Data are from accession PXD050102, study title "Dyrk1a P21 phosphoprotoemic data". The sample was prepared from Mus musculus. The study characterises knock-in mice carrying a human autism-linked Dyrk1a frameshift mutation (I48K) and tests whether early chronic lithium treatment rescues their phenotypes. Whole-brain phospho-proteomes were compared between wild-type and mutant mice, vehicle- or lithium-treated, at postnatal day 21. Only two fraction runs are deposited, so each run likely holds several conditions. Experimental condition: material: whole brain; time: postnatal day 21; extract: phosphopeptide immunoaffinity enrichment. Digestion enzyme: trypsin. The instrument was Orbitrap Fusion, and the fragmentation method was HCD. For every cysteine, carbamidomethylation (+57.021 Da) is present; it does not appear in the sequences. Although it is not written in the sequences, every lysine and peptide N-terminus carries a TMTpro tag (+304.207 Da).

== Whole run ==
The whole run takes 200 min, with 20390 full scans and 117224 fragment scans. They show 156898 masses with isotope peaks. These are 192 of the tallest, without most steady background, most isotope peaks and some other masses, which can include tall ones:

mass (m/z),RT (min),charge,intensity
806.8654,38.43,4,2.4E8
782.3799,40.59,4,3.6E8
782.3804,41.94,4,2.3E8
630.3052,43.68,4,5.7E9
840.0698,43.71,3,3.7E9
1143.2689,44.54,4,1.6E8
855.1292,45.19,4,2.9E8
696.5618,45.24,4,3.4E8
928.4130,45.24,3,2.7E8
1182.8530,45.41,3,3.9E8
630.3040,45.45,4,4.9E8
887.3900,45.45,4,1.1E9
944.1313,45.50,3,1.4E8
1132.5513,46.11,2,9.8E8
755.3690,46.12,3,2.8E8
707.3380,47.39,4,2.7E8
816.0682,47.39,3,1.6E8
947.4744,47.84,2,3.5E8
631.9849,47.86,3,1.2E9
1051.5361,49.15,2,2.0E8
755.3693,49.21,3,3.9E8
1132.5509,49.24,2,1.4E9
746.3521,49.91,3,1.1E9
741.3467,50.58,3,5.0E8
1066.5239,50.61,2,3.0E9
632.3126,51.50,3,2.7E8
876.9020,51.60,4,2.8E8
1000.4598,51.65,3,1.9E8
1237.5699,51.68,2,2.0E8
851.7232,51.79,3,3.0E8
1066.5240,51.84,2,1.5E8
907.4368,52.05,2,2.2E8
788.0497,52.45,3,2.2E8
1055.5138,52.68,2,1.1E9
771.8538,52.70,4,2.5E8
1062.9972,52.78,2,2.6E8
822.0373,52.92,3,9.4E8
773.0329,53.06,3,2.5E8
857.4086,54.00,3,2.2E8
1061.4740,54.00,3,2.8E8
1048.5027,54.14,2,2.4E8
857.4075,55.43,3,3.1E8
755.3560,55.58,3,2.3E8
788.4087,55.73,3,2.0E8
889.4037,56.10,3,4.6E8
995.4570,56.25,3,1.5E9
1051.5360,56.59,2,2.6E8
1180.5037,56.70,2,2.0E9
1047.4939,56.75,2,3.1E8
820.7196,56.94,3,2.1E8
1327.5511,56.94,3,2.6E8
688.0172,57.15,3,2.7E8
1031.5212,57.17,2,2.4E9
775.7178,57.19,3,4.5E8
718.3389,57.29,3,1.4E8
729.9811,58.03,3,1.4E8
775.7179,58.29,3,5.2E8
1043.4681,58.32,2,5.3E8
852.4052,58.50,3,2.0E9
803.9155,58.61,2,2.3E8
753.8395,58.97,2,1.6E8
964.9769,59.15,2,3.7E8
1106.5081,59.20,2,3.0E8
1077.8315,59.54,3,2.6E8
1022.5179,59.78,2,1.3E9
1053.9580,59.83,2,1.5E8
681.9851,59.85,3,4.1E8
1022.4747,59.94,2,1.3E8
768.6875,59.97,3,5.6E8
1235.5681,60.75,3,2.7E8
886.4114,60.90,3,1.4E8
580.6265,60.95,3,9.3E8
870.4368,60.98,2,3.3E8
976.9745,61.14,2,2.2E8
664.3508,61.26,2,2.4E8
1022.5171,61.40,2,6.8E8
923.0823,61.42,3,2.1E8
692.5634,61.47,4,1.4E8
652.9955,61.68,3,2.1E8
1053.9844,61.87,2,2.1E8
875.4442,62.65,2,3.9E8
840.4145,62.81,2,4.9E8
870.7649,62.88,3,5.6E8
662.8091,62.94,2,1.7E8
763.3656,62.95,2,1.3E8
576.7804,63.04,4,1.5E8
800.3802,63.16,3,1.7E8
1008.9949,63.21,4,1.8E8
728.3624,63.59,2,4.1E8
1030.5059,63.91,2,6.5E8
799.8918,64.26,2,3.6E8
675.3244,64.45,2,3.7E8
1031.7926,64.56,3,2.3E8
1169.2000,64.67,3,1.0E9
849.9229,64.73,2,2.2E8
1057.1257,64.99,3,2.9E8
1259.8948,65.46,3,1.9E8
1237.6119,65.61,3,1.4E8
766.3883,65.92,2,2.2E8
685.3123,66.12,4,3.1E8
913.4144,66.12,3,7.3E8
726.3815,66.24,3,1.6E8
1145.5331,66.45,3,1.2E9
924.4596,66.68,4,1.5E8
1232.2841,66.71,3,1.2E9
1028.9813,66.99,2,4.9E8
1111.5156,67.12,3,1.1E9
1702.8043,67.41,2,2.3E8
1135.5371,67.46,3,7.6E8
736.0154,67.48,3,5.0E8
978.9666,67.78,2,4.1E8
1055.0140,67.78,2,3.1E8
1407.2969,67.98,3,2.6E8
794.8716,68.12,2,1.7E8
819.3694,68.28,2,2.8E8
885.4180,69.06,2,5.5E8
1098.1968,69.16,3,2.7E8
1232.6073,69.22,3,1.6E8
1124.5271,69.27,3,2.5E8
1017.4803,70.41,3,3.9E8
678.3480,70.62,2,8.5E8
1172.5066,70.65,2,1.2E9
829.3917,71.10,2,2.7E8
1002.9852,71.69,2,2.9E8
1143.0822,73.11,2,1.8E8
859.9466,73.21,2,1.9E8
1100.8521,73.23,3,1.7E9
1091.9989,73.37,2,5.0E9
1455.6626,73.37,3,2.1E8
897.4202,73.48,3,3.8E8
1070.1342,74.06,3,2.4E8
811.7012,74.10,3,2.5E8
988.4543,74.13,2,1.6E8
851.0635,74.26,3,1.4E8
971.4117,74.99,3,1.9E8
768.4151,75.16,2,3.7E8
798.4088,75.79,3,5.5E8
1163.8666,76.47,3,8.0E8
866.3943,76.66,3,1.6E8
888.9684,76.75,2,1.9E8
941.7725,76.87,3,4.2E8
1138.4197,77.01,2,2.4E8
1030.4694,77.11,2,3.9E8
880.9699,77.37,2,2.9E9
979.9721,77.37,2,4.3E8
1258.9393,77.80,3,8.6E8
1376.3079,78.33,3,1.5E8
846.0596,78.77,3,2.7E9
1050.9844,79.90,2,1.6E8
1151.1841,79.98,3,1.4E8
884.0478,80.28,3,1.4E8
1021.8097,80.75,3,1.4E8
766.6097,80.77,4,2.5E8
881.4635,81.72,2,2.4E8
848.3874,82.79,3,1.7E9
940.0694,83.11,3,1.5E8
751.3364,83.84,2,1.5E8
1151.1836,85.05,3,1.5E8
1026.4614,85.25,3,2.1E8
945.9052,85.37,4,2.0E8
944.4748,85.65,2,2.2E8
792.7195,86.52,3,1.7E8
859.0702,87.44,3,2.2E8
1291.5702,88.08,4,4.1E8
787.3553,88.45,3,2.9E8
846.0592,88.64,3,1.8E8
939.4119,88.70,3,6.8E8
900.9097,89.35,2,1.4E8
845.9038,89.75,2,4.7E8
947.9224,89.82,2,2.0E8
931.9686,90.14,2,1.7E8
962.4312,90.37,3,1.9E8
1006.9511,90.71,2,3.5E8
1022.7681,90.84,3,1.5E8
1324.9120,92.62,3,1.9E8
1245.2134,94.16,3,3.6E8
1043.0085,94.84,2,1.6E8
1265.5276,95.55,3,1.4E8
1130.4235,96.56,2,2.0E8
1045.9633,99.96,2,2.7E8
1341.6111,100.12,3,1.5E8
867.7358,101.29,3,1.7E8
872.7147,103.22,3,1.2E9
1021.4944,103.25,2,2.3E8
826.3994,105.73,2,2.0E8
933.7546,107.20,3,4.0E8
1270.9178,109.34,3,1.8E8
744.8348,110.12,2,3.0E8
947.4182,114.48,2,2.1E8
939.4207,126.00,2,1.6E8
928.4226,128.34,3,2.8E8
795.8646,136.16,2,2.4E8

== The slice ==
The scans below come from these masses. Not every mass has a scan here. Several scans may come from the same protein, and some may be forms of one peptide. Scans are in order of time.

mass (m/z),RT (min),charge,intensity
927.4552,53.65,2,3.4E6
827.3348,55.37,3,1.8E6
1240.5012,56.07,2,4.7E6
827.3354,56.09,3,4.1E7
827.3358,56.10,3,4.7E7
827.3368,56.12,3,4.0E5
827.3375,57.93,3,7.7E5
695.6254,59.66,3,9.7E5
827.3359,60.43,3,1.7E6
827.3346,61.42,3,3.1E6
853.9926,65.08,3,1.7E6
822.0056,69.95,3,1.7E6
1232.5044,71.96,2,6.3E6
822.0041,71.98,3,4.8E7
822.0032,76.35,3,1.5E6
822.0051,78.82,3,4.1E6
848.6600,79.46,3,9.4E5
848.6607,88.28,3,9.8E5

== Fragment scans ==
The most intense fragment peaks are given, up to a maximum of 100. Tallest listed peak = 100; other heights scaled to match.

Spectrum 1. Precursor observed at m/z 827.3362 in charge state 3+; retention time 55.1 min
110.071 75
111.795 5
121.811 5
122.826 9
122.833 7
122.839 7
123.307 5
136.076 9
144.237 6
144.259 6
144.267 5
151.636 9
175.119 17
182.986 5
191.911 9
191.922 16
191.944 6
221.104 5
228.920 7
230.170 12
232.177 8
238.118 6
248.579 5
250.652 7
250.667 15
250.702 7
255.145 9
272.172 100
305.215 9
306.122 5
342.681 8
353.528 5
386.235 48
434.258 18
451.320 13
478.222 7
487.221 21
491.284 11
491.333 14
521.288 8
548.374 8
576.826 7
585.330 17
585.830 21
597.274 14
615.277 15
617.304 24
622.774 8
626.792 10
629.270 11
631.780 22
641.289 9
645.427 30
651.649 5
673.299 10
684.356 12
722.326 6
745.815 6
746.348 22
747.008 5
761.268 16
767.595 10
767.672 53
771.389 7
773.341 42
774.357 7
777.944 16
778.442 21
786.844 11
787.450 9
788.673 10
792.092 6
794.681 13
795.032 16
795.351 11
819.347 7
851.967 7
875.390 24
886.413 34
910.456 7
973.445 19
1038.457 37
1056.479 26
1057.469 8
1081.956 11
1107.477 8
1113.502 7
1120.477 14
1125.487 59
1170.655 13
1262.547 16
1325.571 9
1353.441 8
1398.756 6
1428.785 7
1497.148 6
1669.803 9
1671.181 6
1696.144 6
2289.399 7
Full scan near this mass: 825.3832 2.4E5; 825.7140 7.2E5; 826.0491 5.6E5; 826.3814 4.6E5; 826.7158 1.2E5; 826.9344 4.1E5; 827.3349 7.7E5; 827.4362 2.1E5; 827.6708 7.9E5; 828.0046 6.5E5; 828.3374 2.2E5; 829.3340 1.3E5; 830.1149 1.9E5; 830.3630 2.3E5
Candidate peptides:
1. ESYSDSM[+15.9949]HSYEEFS[+79.9663]EPR | 0.99
Protein: Protein unc-13 homolog A (Unc13a, Q4KUS2)
Peak identities: {"Imm-H": 110.071, "Imm-Y": 136.076, "y1": 175.119, "y2-NH3": 255.145, "y2": 272.172, "tag ion": 305.215, "b1": 434.258, "b2": 521.288, "y5-H3PO4": 617.304, "b8^2+": 629.270, "y10-H3PO4^2+": 631.780, "b3": 684.356, "y6-H3PO4": 746.348, "b4": 771.389, "p-H3PO4^3+": 794.681, "y7-H3PO4": 875.390, "b5": 886.413, "b6": 973.445, "y8-H3PO4": 1038.457, "b7-CH4SO": 1056.479, "b7": 1120.477, "y9-H3PO4": 1125.487, "y10-H3PO4": 1262.547}

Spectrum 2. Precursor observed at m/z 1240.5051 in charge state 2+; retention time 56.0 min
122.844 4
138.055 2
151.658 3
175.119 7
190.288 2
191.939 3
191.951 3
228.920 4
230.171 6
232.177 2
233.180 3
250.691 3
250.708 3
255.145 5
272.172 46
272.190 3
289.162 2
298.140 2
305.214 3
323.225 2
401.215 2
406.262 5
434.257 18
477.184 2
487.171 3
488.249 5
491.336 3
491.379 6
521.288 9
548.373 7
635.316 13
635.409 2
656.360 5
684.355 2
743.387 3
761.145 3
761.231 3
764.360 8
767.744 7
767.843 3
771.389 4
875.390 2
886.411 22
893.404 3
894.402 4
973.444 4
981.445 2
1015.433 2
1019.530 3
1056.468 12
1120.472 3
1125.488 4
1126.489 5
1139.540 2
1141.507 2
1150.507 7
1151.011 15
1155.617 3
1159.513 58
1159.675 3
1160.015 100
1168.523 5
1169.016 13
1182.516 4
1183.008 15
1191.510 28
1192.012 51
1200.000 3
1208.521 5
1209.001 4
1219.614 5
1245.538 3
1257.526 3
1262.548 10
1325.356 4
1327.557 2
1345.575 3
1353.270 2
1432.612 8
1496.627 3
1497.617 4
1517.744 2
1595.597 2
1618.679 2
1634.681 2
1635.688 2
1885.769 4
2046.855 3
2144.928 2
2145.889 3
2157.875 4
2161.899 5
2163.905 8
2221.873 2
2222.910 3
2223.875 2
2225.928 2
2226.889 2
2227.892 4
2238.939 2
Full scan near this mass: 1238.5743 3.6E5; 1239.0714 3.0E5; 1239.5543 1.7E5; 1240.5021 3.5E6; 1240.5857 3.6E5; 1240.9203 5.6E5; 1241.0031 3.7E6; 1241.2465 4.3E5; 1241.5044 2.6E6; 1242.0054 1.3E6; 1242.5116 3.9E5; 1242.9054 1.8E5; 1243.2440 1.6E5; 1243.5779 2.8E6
The same neutral mass as scan 1, at another charge. A modification may sit on another residue here, which would move the fragments between the two sites. The peaks in common include scan 1's b2, b3, b4, b5, b6, b7, y1 and y2.
Candidate peptides:
1. ESYSDSM[+15.9949]HS[+79.9663]YEEFSEPR | 0.99
Protein: Protein unc-13 homolog A (Unc13a, Q4KUS2)
Peak identities: {"y1": 175.119, "y2-NH3": 255.145, "y2": 272.172, "tag ion": 305.214, "y3": 401.215, "a1": 406.262, "b1": 434.257, "y4": 488.249, "b2": 521.288, "y5": 635.316, "a3": 656.360, "b3": 684.355, "a4": 743.387, "y6": 764.360, "b4": 771.389, "y7-H2O": 875.390, "b5": 886.411, "y7": 893.404, "y7 13C": 894.402, "b6": 973.444, "y8": 1056.468, "b7": 1120.472, "y9-H3PO4": 1125.488, "y9-H3PO4 13C": 1126.489, "p-H3PO4^2+": 1191.510, "p-H3PO4^2+ 13C": 1192.012, "b8": 1257.526, "y10-H3PO4": 1262.548, "y12-H3PO4": 1496.627, "b11-H3PO4": 1618.679}

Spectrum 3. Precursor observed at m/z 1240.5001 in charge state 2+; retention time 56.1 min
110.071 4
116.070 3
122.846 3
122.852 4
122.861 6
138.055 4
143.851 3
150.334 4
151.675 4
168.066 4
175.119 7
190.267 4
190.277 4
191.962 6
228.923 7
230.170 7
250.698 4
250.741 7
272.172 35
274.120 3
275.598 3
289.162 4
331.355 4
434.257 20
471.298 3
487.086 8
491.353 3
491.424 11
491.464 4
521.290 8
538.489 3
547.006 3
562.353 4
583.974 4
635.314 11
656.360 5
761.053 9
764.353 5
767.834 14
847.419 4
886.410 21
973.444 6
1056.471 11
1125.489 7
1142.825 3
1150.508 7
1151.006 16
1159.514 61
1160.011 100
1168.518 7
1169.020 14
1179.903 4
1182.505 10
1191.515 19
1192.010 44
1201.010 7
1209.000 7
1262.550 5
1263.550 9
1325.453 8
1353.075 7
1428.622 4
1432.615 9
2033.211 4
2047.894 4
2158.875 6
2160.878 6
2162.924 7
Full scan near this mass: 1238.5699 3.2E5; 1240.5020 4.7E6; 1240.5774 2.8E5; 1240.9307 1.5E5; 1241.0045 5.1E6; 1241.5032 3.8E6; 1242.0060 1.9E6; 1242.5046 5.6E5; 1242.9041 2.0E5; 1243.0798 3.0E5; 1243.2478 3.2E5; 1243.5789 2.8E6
Same neutral mass as scan 1, in a different charge state. A modification may sit on another residue here, which would move the fragments between the two sites. Recurring here: that scan's b1, b2, b5, b6, y1 and y2.
Candidate peptides:
1. ESYSDSM[+15.9949]HS[+79.9663]YEEFSEPR | 0.99
Protein: Protein unc-13 homolog A (Unc13a, Q4KUS2)
Peak identities: {"Imm-H": 110.071, "y1": 175.119, "y2": 272.172, "b1": 434.257, "b2": 521.290, "y5": 635.314, "a3": 656.360, "y6": 764.353, "b5": 886.410, "b6": 973.444, "y8": 1056.471, "y9-H3PO4": 1125.489, "p-H3PO4^2+": 1191.515, "p-H3PO4^2+ 13C": 1192.010, "y10-H3PO4": 1262.550}

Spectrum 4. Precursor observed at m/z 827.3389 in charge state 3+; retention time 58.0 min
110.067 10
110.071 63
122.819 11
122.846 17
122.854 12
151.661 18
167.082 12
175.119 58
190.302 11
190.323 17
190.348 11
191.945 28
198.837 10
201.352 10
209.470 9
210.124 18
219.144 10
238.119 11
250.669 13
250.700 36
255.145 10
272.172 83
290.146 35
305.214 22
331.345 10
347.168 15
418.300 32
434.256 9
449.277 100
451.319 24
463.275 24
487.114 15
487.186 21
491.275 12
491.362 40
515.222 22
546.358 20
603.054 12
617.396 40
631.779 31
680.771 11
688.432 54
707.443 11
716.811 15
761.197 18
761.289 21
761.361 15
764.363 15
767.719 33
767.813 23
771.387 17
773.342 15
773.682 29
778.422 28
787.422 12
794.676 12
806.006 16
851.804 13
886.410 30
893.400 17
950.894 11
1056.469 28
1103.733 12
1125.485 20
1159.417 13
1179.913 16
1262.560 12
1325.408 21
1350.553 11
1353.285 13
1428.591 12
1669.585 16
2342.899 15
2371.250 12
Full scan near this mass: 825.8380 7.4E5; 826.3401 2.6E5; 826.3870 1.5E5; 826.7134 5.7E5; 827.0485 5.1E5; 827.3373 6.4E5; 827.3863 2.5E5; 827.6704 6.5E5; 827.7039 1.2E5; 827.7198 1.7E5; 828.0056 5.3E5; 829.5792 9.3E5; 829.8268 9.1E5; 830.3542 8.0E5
The same neutral mass as scan 2, in a different charge state, but 2 min later. The peaks in common include that scan's b1, b4, b5, y1, y2, y6, y7 and y8.
Candidate peptides:
1. ESYSDSM[+15.9949]HS[+79.9663]YEEFSEPR | 0.99
Protein: Protein unc-13 homolog A (Unc13a, Q4KUS2)
Peak identities: {"Imm-H": 110.071, "y1": 175.119, "y2-NH3": 255.145, "y2": 272.172, "tag ion": 305.214, "b1": 434.256, "y10-H3PO4^2+": 631.779, "y10^2+": 680.771, "y6": 764.363, "b4": 771.387, "p-H3PO4^3+": 794.676, "p-CH4SO^3+": 806.006, "b5": 886.410, "y7": 893.400, "y8": 1056.469, "y9-H3PO4": 1125.485, "y10-H3PO4": 1262.560}

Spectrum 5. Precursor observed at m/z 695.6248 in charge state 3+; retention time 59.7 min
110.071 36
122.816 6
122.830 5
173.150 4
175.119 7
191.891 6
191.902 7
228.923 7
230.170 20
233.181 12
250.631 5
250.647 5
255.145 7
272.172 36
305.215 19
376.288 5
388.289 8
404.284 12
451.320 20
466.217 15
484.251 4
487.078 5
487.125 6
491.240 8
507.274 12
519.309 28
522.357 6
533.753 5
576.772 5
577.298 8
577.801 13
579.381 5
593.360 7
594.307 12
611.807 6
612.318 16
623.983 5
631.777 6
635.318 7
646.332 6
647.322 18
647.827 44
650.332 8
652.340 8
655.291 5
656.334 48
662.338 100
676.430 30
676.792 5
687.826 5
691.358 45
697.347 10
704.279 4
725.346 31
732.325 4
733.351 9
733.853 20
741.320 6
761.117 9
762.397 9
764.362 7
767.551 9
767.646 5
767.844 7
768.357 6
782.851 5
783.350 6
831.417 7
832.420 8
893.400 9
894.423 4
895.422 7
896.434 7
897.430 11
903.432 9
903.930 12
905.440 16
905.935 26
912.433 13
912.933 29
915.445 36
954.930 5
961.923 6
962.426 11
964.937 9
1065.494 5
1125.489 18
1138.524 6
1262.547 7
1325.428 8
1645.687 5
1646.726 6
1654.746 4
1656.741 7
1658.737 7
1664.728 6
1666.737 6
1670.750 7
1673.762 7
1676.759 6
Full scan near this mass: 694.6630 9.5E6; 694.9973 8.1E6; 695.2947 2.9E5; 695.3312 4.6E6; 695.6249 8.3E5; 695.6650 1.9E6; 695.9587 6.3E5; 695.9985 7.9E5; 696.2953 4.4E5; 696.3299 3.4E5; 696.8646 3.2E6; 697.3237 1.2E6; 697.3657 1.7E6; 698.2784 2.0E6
Against scan 3, the neutral mass is about 395.13 Da lighter. Shared peaks include that scan's y1, y2, y5 and y6.
Candidate peptides:
1. SDSMHS[+79.9663]YEEFSEPR | 0.99
Protein: Protein unc-13 homolog A (Unc13a, Q4KUS2)
Peak identities: {"Imm-H": 110.071, "y1": 175.119, "y2-NH3": 255.145, "y2": 272.172, "tag ion": 305.215, "b6-H3PO4^2+": 466.217, "b2": 507.274, "b3": 594.307, "y10-H3PO4^2+": 631.777, "y5": 635.318, "b9-H3PO4^2+": 676.792, "a4": 697.347, "b4": 725.346, "y6": 764.362, "y7": 893.400, "y9-H3PO4": 1125.489, "y10-H3PO4": 1262.547}

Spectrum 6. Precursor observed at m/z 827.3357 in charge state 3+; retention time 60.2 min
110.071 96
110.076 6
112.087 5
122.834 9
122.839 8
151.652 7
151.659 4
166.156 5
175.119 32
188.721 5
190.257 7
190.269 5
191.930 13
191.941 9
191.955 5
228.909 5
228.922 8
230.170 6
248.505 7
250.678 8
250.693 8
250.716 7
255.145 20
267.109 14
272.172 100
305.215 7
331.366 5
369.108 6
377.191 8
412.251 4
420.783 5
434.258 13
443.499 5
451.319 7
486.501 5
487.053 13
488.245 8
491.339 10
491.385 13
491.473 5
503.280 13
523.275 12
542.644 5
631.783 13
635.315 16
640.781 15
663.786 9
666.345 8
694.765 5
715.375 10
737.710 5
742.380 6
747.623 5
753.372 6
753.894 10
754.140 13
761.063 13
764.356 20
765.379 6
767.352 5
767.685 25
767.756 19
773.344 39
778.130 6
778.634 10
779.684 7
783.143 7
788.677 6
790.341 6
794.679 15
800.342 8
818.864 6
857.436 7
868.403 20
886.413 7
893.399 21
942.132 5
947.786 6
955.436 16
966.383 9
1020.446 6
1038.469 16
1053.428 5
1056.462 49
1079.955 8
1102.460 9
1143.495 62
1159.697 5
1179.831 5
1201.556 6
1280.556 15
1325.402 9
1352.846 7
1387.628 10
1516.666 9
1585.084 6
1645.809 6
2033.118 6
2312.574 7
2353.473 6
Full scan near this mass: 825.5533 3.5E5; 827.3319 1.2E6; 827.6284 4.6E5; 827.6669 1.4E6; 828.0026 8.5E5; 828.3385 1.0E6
The same neutral mass as scan 3, in a different charge state, but 4 min later. A modification may sit on another residue here, which would move the fragments between the two sites. Shared peaks include scan 3's b1, y1, y2, y5, y6 and y8.
Candidate peptides:
1. ES[+79.9663]YSDSM[+15.9949]HSYEEFSEPR | 0.70
2. ESYS[+79.9663]DSM[+15.9949]HSYEEFSEPR | 0.25
Same sequence; the site is what is uncertain.
Protein: Protein unc-13 homolog A (Unc13a, Q4KUS2)
Peak identities for the leading candidate: {"Imm-H": 110.071, "Imm-R-NH3": 112.087, "y1": 175.119, "y2-NH3": 255.145, "y2": 272.172, "tag ion": 305.215, "b1": 434.258, "y4": 488.245, "b2-H3PO4": 503.280, "y5": 635.315, "y10^2+": 640.781, "b9-H3PO4^2+": 663.786, "b3-H3PO4": 666.345, "b4-H3PO4": 753.372, "y6": 764.356, "p-H3PO4^3+": 794.679, "b5-H3PO4": 868.403, "y7": 893.399, "b6-H3PO4": 955.436, "b5": 966.383, "y8": 1056.462, "b7-H3PO4": 1102.460, "y9": 1143.495, "y10": 1280.556}

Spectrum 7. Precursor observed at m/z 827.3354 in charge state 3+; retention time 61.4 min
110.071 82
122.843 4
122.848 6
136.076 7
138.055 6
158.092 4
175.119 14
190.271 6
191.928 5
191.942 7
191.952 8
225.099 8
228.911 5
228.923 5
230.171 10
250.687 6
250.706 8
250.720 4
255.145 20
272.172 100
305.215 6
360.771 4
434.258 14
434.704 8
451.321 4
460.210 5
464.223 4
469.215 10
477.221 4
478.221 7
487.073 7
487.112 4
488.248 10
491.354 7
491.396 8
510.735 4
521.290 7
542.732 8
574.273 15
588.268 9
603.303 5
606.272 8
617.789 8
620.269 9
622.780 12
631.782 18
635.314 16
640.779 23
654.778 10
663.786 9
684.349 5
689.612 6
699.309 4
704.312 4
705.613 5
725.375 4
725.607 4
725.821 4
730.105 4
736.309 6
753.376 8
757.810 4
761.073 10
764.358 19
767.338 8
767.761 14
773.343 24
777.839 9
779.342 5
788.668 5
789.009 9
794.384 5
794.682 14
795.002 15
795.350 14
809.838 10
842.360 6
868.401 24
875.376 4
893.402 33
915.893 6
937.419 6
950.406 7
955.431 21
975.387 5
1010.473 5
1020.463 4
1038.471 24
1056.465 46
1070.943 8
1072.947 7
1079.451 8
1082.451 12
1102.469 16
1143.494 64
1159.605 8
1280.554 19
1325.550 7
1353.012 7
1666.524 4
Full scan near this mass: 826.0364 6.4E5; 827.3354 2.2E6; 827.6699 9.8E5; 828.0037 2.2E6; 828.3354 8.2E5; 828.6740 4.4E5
The same neutral mass as scan 3, in a different charge state, but 5 min later. A modification may sit on another residue here, which would move the fragments between the two sites. Shared peaks include that scan's b1, b2, y1, y2, y5, y6 and y8.
Candidate peptides:
1. ESYS[+79.9663]DSM[+15.9949]HSYEEFSEPR | 0.98
Protein: Protein unc-13 homolog A (Unc13a, Q4KUS2)
Peak identities: {"Imm-H": 110.071, "Imm-Y": 136.076, "y1-NH3": 158.092, "y1": 175.119, "HS internal": 225.099, "y2-NH3": 255.145, "y2": 272.172, "tag ion": 305.215, "b1": 434.258, "y4": 488.248, "b2": 521.290, "b8-H3PO4^2+": 620.269, "y10-H2O^2+": 631.782, "y5": 635.314, "y10^2+": 640.779, "b9-H3PO4^2+": 663.786, "b3": 684.349, "b4-H3PO4": 753.376, "y12^2+": 757.810, "y6": 764.358, "p-H3PO4^3+": 794.682, "b11-H3PO4^2+": 809.838, "b5-H3PO4": 868.401, "y7": 893.402, "b6-H3PO4": 955.431, "y8": 1056.465, "b7-H3PO4": 1102.469, "y9": 1143.494, "y10": 1280.554}

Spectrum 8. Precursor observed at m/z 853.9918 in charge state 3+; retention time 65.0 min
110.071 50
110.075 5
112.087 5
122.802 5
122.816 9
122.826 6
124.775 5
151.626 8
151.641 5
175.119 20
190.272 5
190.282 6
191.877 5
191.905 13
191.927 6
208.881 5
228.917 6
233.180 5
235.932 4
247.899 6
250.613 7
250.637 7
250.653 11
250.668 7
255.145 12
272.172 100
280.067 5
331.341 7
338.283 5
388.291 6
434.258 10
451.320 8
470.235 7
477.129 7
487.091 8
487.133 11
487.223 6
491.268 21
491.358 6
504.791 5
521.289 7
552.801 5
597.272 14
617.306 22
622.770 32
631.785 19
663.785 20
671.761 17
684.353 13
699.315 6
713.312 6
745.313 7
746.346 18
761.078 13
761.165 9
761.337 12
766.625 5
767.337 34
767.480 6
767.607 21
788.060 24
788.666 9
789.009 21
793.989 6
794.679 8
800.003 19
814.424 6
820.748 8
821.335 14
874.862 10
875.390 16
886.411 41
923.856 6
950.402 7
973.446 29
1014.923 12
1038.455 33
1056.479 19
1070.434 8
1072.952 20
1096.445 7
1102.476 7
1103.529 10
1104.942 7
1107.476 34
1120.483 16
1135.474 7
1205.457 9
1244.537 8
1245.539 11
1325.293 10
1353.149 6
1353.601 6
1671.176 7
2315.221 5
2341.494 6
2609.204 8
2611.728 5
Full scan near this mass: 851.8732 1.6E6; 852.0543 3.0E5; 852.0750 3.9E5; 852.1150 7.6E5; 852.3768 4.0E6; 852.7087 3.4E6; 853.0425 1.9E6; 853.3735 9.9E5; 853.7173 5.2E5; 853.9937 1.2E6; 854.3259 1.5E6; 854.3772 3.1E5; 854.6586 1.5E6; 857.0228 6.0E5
Relative to scan 2, the neutral mass is about 79.96 Da heavier. Shared peaks include that scan's b1, b2, b3, b5, b6, b7, y1 and y2.
Candidate peptides:
1. ESYSDSM[+15.9949]HS[+79.9663]YEEFS[+79.9663]EPR | 0.99
Protein: Protein unc-13 homolog A (Unc13a, Q4KUS2)
Peak identities: {"Imm-H": 110.071, "Imm-R-NH3": 112.087, "y1": 175.119, "y2-NH3": 255.145, "y2": 272.172, "b1": 434.258, "y4-H3PO4": 470.235, "b2": 521.289, "y5-H3PO4": 617.306, "b9-H3PO4^2+": 663.785, "y10-H3PO4^2+": 671.761, "b3": 684.353, "b10-H3PO4^2+": 745.313, "y6-H3PO4": 746.346, "p-H3PO4^3+": 821.335, "y7-H3PO4": 875.390, "b5": 886.411, "b6": 973.446, "y8-H3PO4": 1038.455, "b7-CH4SO": 1056.479, "b7-H2O": 1102.476, "b7": 1120.483, "y9-H3PO4": 1205.457}

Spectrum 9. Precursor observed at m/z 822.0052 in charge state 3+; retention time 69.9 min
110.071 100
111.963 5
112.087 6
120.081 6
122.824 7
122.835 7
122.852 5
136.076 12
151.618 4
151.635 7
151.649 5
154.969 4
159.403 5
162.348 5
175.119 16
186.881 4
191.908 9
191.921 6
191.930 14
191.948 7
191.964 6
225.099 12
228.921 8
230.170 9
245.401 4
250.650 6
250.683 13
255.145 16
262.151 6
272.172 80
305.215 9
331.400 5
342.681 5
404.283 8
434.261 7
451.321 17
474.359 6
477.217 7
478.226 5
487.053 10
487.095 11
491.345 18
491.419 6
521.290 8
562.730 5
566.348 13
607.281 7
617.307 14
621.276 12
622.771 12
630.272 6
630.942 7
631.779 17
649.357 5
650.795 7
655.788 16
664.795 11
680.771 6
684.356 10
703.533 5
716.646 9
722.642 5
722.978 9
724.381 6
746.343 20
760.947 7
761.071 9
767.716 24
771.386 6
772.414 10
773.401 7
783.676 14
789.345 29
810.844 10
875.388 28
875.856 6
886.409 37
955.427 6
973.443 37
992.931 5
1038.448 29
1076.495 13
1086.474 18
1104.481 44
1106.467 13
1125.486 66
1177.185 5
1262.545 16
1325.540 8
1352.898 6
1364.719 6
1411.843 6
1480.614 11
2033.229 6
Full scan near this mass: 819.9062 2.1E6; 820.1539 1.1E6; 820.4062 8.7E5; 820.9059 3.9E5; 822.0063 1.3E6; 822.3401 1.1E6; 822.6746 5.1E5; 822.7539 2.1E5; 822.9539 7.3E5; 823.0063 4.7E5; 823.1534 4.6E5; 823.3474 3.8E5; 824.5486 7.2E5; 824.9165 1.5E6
Compared with scan 7, this peptide measures about 15.99 Da lighter. Shared peaks include that scan's b1, b2, b3, y1 and y2.
Candidate peptides:
1. ESYSDSMHSYEEFS[+79.9663]EPR | 0.99
Protein: Protein unc-13 homolog A (Unc13a, Q4KUS2)
Peak identities: {"Imm-H": 110.071, "Imm-R-NH3": 112.087, "Imm-F": 120.081, "Imm-Y": 136.076, "y1": 175.119, "HS internal": 225.099, "y2-NH3": 255.145, "y2": 272.172, "tag ion": 305.215, "b1": 434.261, "b2": 521.290, "y5-H3PO4": 617.307, "b8^2+": 621.276, "y10-H3PO4^2+": 631.779, "b9-H2O^2+": 655.788, "b9^2+": 664.795, "y10^2+": 680.771, "b3": 684.356, "y6-H3PO4": 746.343, "b4": 771.386, "p-H3PO4^3+": 789.345, "b11^2+": 810.844, "y7-H3PO4": 875.388, "b5": 886.409, "b6-H2O": 955.427, "b6": 973.443, "y8-H3PO4": 1038.448, "a7": 1076.495, "b7-H2O": 1086.474, "b7": 1104.481, "y9-H3PO4": 1125.486, "y10-H3PO4": 1262.545, "y12-H3PO4": 1480.614}

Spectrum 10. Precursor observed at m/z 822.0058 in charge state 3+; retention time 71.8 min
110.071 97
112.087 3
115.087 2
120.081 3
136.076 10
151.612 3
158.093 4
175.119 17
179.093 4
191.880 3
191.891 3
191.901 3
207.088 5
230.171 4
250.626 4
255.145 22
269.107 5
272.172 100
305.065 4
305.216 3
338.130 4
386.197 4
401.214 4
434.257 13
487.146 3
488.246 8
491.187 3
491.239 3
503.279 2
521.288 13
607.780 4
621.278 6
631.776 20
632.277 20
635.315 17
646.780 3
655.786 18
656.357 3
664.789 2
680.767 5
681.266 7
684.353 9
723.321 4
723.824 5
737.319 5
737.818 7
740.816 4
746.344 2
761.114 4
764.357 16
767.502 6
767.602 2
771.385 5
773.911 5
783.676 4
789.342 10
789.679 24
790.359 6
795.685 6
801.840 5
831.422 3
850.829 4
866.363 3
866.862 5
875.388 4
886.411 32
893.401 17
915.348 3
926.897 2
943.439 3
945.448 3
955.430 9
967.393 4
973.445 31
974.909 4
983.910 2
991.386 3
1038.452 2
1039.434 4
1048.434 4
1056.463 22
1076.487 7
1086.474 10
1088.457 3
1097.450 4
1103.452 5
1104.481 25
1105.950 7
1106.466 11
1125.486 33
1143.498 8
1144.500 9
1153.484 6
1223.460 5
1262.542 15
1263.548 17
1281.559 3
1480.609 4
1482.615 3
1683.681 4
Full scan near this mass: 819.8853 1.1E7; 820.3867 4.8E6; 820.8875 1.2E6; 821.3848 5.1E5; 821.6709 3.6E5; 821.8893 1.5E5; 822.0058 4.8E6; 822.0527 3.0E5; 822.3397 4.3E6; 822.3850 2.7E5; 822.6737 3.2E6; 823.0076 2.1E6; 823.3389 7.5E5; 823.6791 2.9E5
The same precursor as scan 9, but 2 min later. A modification may sit on another residue here, which would move the fragments between the two sites. Shared peaks include that scan's b4, b5, b6, b7, b8^2+, y1, y2 and y10^2+.
Candidate peptides:
1. ESYSDSMHS[+79.9663]YEEFSEPR | 0.99
Protein: Protein unc-13 homolog A (Unc13a, Q4KUS2)
Peak identities: {"Imm-H": 110.071, "Imm-R-NH3": 112.087, "Imm-F": 120.081, "Imm-Y": 136.076, "y1-NH3": 158.093, "y1": 175.119, "y2-NH3": 255.145, "MH internal": 269.107, "y2": 272.172, "HS[+79.9663] internal": 305.065, "tag ion": 305.216, "y3": 401.214, "b1": 434.257, "y4": 488.246, "b2-H2O": 503.279, "b2": 521.288, "b8^2+": 621.278, "y10-H3PO4^2+": 631.776, "y10-H3PO4^2+ 13C": 632.277, "y5": 635.315, "b9-H3PO4^2+": 655.786, "a3": 656.357, "y10^2+": 680.767, "y10^2+ 13C": 681.266, "b3": 684.353, "b10-H3PO4^2+": 737.319, "b10-H3PO4^2+ 13C": 737.818, "y12-H3PO4^2+": 740.816, "y6-H2O": 746.344, "y6": 764.357, "b4": 771.385, "p-H3PO4^3+": 789.342, "p-H3PO4^3+ 13C": 789.679, "b11-H3PO4^2+": 801.840, "b11^2+": 850.829, "b12-H3PO4^2+": 866.363, "b12-H3PO4^2+ 13C": 866.862, "y7-H2O": 875.388, "b5": 886.411, "y7": 893.401, "b12^2+": 915.348, "a6": 945.448, "b6-H2O": 955.430, "b6": 973.445, "y8-H2O": 1038.452, "y8-NH3": 1039.434, "y8": 1056.463, "a7": 1076.487, "b7-H2O": 1086.474, "b7": 1104.481, "y9-H3PO4": 1125.486, "y9": 1223.460, "y10-H3PO4": 1262.542, "y10-H3PO4 13C": 1263.548, "y12-H3PO4": 1480.609}

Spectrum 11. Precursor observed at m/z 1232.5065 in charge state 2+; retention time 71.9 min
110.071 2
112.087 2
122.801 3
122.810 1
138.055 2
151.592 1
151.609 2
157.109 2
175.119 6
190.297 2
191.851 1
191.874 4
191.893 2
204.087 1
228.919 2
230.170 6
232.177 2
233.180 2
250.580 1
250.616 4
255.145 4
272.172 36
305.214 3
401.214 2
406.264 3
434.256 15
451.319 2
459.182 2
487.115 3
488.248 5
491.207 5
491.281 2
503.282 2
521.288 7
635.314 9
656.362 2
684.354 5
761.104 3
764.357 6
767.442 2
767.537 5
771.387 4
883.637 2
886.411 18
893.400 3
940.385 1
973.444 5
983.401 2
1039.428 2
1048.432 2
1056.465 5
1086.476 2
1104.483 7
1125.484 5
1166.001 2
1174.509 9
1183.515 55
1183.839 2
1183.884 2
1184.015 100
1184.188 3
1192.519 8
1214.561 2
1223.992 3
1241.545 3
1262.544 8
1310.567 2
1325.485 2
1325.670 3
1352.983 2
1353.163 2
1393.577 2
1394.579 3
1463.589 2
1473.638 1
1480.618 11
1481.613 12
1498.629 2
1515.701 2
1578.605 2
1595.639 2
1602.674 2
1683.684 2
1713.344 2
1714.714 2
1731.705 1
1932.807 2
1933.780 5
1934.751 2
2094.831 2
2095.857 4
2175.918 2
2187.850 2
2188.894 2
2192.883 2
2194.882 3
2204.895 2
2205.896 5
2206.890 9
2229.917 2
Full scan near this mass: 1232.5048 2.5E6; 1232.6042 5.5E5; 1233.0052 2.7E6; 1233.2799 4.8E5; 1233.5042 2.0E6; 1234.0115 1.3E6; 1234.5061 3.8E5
Same neutral mass as scan 10, in a different charge state and at about the same time. The peaks in common include that scan's y1, y2, y3, y4, y5, y6, y7 and y8.
Candidate peptides:
1. ESYSDSMHS[+79.9663]YEEFSEPR | 0.99
Protein: Protein unc-13 homolog A (Unc13a, Q4KUS2)
Peak identities: {"Imm-H": 110.071, "Imm-R-NH3": 112.087, "y1-H2O": 157.109, "y1": 175.119, "y2-NH3": 255.145, "y2": 272.172, "tag ion": 305.214, "y3": 401.214, "a1": 406.264, "b1": 434.256, "y4": 488.248, "b2-H2O": 503.282, "b2": 521.288, "y5": 635.314, "a3": 656.362, "b3": 684.354, "y6": 764.357, "b4": 771.387, "b5": 886.411, "y7": 893.400, "b6": 973.444, "b14-H3PO4^2+": 983.401, "y8-NH3": 1039.428, "y8": 1056.465, "b7-H2O": 1086.476, "b7": 1104.483, "y9-H3PO4": 1125.484, "p-H3PO4^2+": 1183.515, "p-H3PO4^2+ 13C": 1184.015, "p-NH3^2+": 1223.992, "b8": 1241.545, "y10-H3PO4": 1262.544, "b9-H3PO4": 1310.567, "y11-H3PO4": 1393.577, "y11-H3PO4 13C": 1394.579, "b10-H3PO4": 1473.638, "y12-H3PO4": 1480.618, "y12-H3PO4 13C": 1481.613, "y12": 1578.605, "y13-H3PO4": 1595.639, "b11-H3PO4": 1602.674, "b12-H3PO4": 1731.705}

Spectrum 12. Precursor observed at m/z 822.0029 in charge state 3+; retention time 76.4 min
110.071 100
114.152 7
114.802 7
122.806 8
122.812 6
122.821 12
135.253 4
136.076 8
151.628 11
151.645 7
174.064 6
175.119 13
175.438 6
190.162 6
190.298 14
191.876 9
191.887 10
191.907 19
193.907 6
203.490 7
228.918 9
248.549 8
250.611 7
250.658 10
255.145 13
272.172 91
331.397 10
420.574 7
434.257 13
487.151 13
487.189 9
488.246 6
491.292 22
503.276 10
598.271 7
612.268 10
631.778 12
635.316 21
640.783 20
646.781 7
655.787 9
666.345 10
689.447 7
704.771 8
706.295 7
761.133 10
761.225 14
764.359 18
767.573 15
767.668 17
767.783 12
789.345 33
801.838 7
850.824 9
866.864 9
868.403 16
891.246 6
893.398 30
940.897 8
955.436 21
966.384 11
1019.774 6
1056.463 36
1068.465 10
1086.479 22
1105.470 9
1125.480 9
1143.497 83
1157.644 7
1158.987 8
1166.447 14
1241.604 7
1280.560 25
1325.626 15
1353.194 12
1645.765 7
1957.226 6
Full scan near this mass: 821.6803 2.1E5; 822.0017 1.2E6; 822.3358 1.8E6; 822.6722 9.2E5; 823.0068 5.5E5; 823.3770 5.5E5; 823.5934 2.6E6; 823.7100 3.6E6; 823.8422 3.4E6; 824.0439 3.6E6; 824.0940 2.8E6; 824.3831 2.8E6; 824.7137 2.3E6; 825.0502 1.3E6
Same precursor as scan 9, but 7 min later. A modification may sit on another residue here, which would move the fragments between the two sites. Recurring here: that scan's b1, y1 and y2.
Candidate peptides:
1. ES[+79.9663]YSDSMHSYEEFSEPR | 0.75
2. ESYS[+79.9663]DSMHSYEEFSEPR | 0.25
Same sequence; the site is what is uncertain.
Protein: Protein unc-13 homolog A (Unc13a, Q4KUS2)
Peak identities for the leading candidate: {"Imm-H": 110.071, "Imm-Y": 136.076, "y1": 175.119, "y2-NH3": 255.145, "y2": 272.172, "b1": 434.257, "y4": 488.246, "b2-H3PO4": 503.276, "b8-H3PO4^2+": 612.268, "y10-H2O^2+": 631.778, "y5": 635.316, "y10^2+": 640.783, "b9-H3PO4^2+": 655.787, "b3-H3PO4": 666.345, "b9^2+": 704.771, "y11^2+": 706.295, "y6": 764.359, "p-H3PO4^3+": 789.345, "b11-H3PO4^2+": 801.838, "b11^2+": 850.824, "b5-H3PO4": 868.403, "y7": 893.398, "b6-H3PO4": 955.436, "b5": 966.384, "y8": 1056.463, "b7-H3PO4": 1086.479, "y9-H2O": 1125.480, "y9": 1143.497, "b7-H2O": 1166.447, "y10": 1280.560}

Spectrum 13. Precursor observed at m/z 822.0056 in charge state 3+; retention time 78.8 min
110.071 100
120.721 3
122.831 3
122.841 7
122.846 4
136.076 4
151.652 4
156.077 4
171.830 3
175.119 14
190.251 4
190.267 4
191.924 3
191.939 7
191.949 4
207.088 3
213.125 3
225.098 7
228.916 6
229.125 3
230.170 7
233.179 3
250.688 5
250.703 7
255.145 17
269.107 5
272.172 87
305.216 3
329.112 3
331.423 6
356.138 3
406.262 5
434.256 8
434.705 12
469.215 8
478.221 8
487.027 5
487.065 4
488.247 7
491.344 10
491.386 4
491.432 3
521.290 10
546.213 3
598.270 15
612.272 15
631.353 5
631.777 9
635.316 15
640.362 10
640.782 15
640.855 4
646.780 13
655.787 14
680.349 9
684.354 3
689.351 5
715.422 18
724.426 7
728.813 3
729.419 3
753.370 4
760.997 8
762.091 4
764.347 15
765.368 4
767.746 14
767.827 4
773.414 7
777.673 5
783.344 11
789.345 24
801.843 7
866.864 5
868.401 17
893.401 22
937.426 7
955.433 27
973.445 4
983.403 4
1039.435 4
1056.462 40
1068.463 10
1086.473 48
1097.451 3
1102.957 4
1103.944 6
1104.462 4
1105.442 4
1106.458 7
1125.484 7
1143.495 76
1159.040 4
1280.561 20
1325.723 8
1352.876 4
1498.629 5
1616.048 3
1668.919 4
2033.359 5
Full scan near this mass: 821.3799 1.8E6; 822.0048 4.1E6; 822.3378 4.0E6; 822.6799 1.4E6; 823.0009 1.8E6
The same precursor as scan 10, but 7 min later. A modification may sit on another residue here, which would move the fragments between the two sites. Shared peaks include that scan's b2, b3, y1, y2, y4, y5, y7 and y8.
Candidate peptides:
1. ESYS[+79.9663]DSMHSYEEFSEPR | 0.98
Protein: Protein unc-13 homolog A (Unc13a, Q4KUS2)
Peak identities: {"Imm-H": 110.071, "Imm-Y": 136.076, "y1": 175.119, "HS-H2O internal": 207.088, "HS internal": 225.098, "y2-NH3": 255.145, "MH internal": 269.107, "y2": 272.172, "tag ion": 305.216, "SMH internal": 356.138, "a1": 406.262, "b1": 434.256, "y4": 488.247, "b2": 521.290, "b8-H3PO4^2+": 612.272, "y10-H2O^2+": 631.777, "y5": 635.316, "y10^2+": 640.782, "b9-H3PO4^2+": 655.787, "b3": 684.354, "b4-H3PO4": 753.370, "p-H3PO4^3+": 789.345, "b11-H3PO4^2+": 801.843, "b5-H3PO4": 868.401, "y7": 893.401, "b6-H3PO4": 955.433, "b14-H3PO4^2+": 983.403, "y8-NH3": 1039.435, "y8": 1056.462, "b7-H3PO4": 1086.473, "y9-H2O": 1125.484, "y9": 1143.495, "y10": 1280.561, "y12": 1498.629}

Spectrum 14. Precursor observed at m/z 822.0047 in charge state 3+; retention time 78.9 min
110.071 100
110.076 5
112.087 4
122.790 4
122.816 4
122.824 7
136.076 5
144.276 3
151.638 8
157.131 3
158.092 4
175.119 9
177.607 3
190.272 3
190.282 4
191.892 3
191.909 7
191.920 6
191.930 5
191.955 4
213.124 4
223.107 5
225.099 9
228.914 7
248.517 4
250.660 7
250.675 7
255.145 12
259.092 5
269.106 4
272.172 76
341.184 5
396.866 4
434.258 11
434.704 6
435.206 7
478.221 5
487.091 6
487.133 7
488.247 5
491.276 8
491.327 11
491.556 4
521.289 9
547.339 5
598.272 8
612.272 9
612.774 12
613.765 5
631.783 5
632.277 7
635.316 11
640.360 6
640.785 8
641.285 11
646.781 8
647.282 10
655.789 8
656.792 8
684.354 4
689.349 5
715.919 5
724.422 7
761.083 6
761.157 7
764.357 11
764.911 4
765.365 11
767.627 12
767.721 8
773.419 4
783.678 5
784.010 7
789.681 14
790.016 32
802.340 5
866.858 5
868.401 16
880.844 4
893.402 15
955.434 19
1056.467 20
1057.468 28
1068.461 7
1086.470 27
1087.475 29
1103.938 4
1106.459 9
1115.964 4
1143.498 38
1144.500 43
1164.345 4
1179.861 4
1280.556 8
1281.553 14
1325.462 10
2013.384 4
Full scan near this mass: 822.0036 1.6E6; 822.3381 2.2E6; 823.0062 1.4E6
The same precursor as scan 9, but 9 min later. A modification may sit on another residue here, which would move the fragments between the two sites. The peaks in common include that scan's b1, b2, b3, y1 and y2.
Candidate peptides:
1. ESYS[+79.9663]DSMHSYEEFSEPR | 0.95
Protein: Protein unc-13 homolog A (Unc13a, Q4KUS2)
Peak identities: {"Imm-H": 110.071, "Imm-R-NH3": 112.087, "Imm-Y": 136.076, "y1-NH3": 158.092, "y1": 175.119, "HS internal": 225.099, "y2-NH3": 255.145, "EE internal": 259.092, "MH internal": 269.106, "y2": 272.172, "b1": 434.258, "y4": 488.247, "b2": 521.289, "b8-H3PO4^2+": 612.272, "b8-H3PO4^2+ 13C": 612.774, "y5": 635.316, "y10^2+": 640.785, "y10^2+ 13C": 641.285, "b9-H3PO4^2+": 655.789, "b3": 684.354, "y6": 764.357, "b5-H3PO4": 868.401, "y7": 893.402, "b6-H3PO4": 955.434, "y8": 1056.467, "b7-H3PO4": 1086.470, "b7-H3PO4 13C": 1087.475, "y9": 1143.498, "y9 13C": 1144.500, "y10": 1280.556}

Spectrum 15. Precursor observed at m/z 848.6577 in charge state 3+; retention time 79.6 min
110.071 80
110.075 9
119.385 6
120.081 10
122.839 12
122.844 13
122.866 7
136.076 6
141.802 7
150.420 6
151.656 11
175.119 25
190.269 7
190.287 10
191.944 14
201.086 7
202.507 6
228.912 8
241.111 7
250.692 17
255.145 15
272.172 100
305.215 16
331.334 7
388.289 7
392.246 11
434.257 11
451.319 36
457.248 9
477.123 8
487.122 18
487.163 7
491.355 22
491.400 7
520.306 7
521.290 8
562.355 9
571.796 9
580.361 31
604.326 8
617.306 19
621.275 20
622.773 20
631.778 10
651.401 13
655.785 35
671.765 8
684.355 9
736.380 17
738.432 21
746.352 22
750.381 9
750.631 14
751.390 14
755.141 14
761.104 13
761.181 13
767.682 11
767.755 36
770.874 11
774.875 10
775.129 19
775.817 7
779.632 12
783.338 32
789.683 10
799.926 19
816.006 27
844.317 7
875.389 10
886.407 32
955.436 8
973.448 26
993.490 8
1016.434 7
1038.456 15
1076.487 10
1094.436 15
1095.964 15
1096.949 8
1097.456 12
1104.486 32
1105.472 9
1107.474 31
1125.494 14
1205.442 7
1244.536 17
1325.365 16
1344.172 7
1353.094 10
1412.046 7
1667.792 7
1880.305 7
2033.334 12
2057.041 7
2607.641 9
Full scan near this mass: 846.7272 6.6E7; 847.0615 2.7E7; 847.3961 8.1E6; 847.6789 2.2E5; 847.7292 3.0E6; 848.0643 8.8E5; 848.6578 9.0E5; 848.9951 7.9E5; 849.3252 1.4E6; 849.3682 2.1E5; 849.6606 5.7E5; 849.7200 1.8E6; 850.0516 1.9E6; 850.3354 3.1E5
Relative to scan 11, the neutral mass is about 79.95 Da heavier. Recurring here: that scan's b1, b2, b3, b5, b6, b7, y1 and y2. Shifted by that mass: scan 11's y6 to 844.317.
Candidate peptides:
1. ESYSDSMHS[+79.9663]YEEFS[+79.9663]EPR | 0.99
Protein: Protein unc-13 homolog A (Unc13a, Q4KUS2)
Peak identities: {"Imm-H": 110.071, "Imm-F": 120.081, "Imm-Y": 136.076, "y1": 175.119, "y2-NH3": 255.145, "y2": 272.172, "tag ion": 305.215, "b1": 434.257, "b2": 521.290, "y5-H3PO4": 617.306, "b8^2+": 621.275, "b9-H3PO4^2+": 655.785, "y10-H3PO4^2+": 671.765, "b3": 684.355, "y6-H3PO4": 746.352, "p-H3PO4^3+": 816.006, "y6": 844.317, "y7-H3PO4": 875.389, "b5": 886.407, "b6-H2O": 955.436, "b6": 973.448, "y8-H3PO4": 1038.456, "a7": 1076.487, "b7": 1104.486, "y9-H3PO4": 1205.442}

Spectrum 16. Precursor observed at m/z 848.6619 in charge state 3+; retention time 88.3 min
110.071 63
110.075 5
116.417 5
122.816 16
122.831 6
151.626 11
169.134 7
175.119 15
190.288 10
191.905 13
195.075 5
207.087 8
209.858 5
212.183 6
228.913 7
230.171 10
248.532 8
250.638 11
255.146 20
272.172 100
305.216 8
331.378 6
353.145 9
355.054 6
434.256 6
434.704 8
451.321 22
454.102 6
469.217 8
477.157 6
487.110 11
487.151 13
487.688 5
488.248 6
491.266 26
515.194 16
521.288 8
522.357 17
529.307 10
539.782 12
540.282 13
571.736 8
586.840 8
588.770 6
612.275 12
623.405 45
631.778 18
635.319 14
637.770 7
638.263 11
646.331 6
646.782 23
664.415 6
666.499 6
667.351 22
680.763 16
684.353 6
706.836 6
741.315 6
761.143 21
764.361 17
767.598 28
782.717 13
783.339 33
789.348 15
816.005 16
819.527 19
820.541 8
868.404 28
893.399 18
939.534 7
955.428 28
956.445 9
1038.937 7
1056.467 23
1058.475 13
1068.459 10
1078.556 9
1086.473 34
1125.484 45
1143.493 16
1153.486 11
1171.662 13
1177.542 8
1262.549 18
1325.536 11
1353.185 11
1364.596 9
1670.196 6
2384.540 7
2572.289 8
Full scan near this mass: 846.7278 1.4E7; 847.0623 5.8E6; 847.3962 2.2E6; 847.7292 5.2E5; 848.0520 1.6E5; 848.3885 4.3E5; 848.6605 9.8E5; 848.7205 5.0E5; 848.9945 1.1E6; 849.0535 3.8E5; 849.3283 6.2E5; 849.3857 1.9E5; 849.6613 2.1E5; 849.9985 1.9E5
The same precursor as scan 15, but 9 min later. A modification may sit on another residue here, which would move the fragments between the two sites. Recurring here: that scan's b1, b2, b3, y1 and y2.
Candidate peptides:
1. ESYS[+79.9663]DSMHS[+79.9663]YEEFSEPR | 0.95
Protein: Protein unc-13 homolog A (Unc13a, Q4KUS2)
Peak identities: {"Imm-H": 110.071, "y1": 175.119, "y2-NH3": 255.146, "y2": 272.172, "tag ion": 305.216, "b1": 434.256, "y4": 488.248, "b2": 521.288, "b8-H3PO4^2+": 612.275, "y10-H3PO4^2+": 631.778, "y5": 635.319, "y10^2+": 680.763, "b3": 684.353, "y6": 764.361, "p-H3PO4^3+": 816.005, "b5-H3PO4": 868.404, "y7": 893.399, "b6-H3PO4": 955.428, "y8": 1056.467, "b7-H3PO4": 1086.473, "y9-H3PO4": 1125.484, "y10-H3PO4": 1262.549}

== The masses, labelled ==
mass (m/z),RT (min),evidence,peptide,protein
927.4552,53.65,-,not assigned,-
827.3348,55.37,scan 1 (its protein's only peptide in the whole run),ESYSDSM[+15.9949]HSYEEFS[+79.9663]EPR,Unc13a (rests on one peptide)
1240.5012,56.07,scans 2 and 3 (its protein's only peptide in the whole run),ESYSDSM[+15.9949]HS[+79.9663]YEEFSEPR,Unc13a (rests on one peptide)
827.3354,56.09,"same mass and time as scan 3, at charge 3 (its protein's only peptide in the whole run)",ESYSDSM[+15.9949]HS[+79.9663]YEEFSEPR,Unc13a (rests on one peptide)
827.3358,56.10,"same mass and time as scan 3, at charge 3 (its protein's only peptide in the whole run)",ESYSDSM[+15.9949]HS[+79.9663]YEEFSEPR,Unc13a (rests on one peptide)
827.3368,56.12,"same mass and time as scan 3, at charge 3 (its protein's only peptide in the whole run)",ESYSDSM[+15.9949]HS[+79.9663]YEEFSEPR,Unc13a (rests on one peptide)
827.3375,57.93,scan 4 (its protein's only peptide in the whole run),ESYSDSM[+15.9949]HS[+79.9663]YEEFSEPR,Unc13a (rests on one peptide)
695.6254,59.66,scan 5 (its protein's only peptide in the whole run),SDSMHS[+79.9663]YEEFSEPR,Unc13a (rests on one peptide)
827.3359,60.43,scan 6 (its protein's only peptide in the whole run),ES[+79.9663]YSDSM[+15.9949]HSYEEFSEPR (site uncertain),Unc13a (rests on one peptide)
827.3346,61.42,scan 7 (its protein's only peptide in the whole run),ESYS[+79.9663]DSM[+15.9949]HSYEEFSEPR,Unc13a (rests on one peptide)
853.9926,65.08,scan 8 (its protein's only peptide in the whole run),ESYSDSM[+15.9949]HS[+79.9663]YEEFS[+79.9663]EPR,Unc13a (rests on one peptide)
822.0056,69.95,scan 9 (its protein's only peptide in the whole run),ESYSDSMHSYEEFS[+79.9663]EPR,Unc13a (rests on one peptide)
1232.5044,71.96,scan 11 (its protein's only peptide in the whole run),ESYSDSMHS[+79.9663]YEEFSEPR,Unc13a (rests on one peptide)
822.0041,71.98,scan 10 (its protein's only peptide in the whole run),ESYSDSMHS[+79.9663]YEEFSEPR,Unc13a (rests on one peptide)
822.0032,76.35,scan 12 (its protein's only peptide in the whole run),ES[+79.9663]YSDSMHSYEEFSEPR (site uncertain),Unc13a (rests on one peptide)
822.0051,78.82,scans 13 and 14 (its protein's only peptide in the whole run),ESYS[+79.9663]DSMHSYEEFSEPR,Unc13a (rests on one peptide)
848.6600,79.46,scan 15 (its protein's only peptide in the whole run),ESYSDSMHS[+79.9663]YEEFS[+79.9663]EPR,Unc13a (rests on one peptide)
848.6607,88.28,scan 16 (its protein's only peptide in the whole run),ESYS[+79.9663]DSMHS[+79.9663]YEEFSEPR,Unc13a (rests on one peptide)

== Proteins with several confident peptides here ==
- Scans 1, 2, 3, 4, 5, 6, 7, 8, 9, 10, 11, 12, 13, 14, 15 and 16: 2 peptides of Protein unc-13 homolog A (Unc13a, Q4KUS2). These scans cover residues 236-252 of its 1712 residues.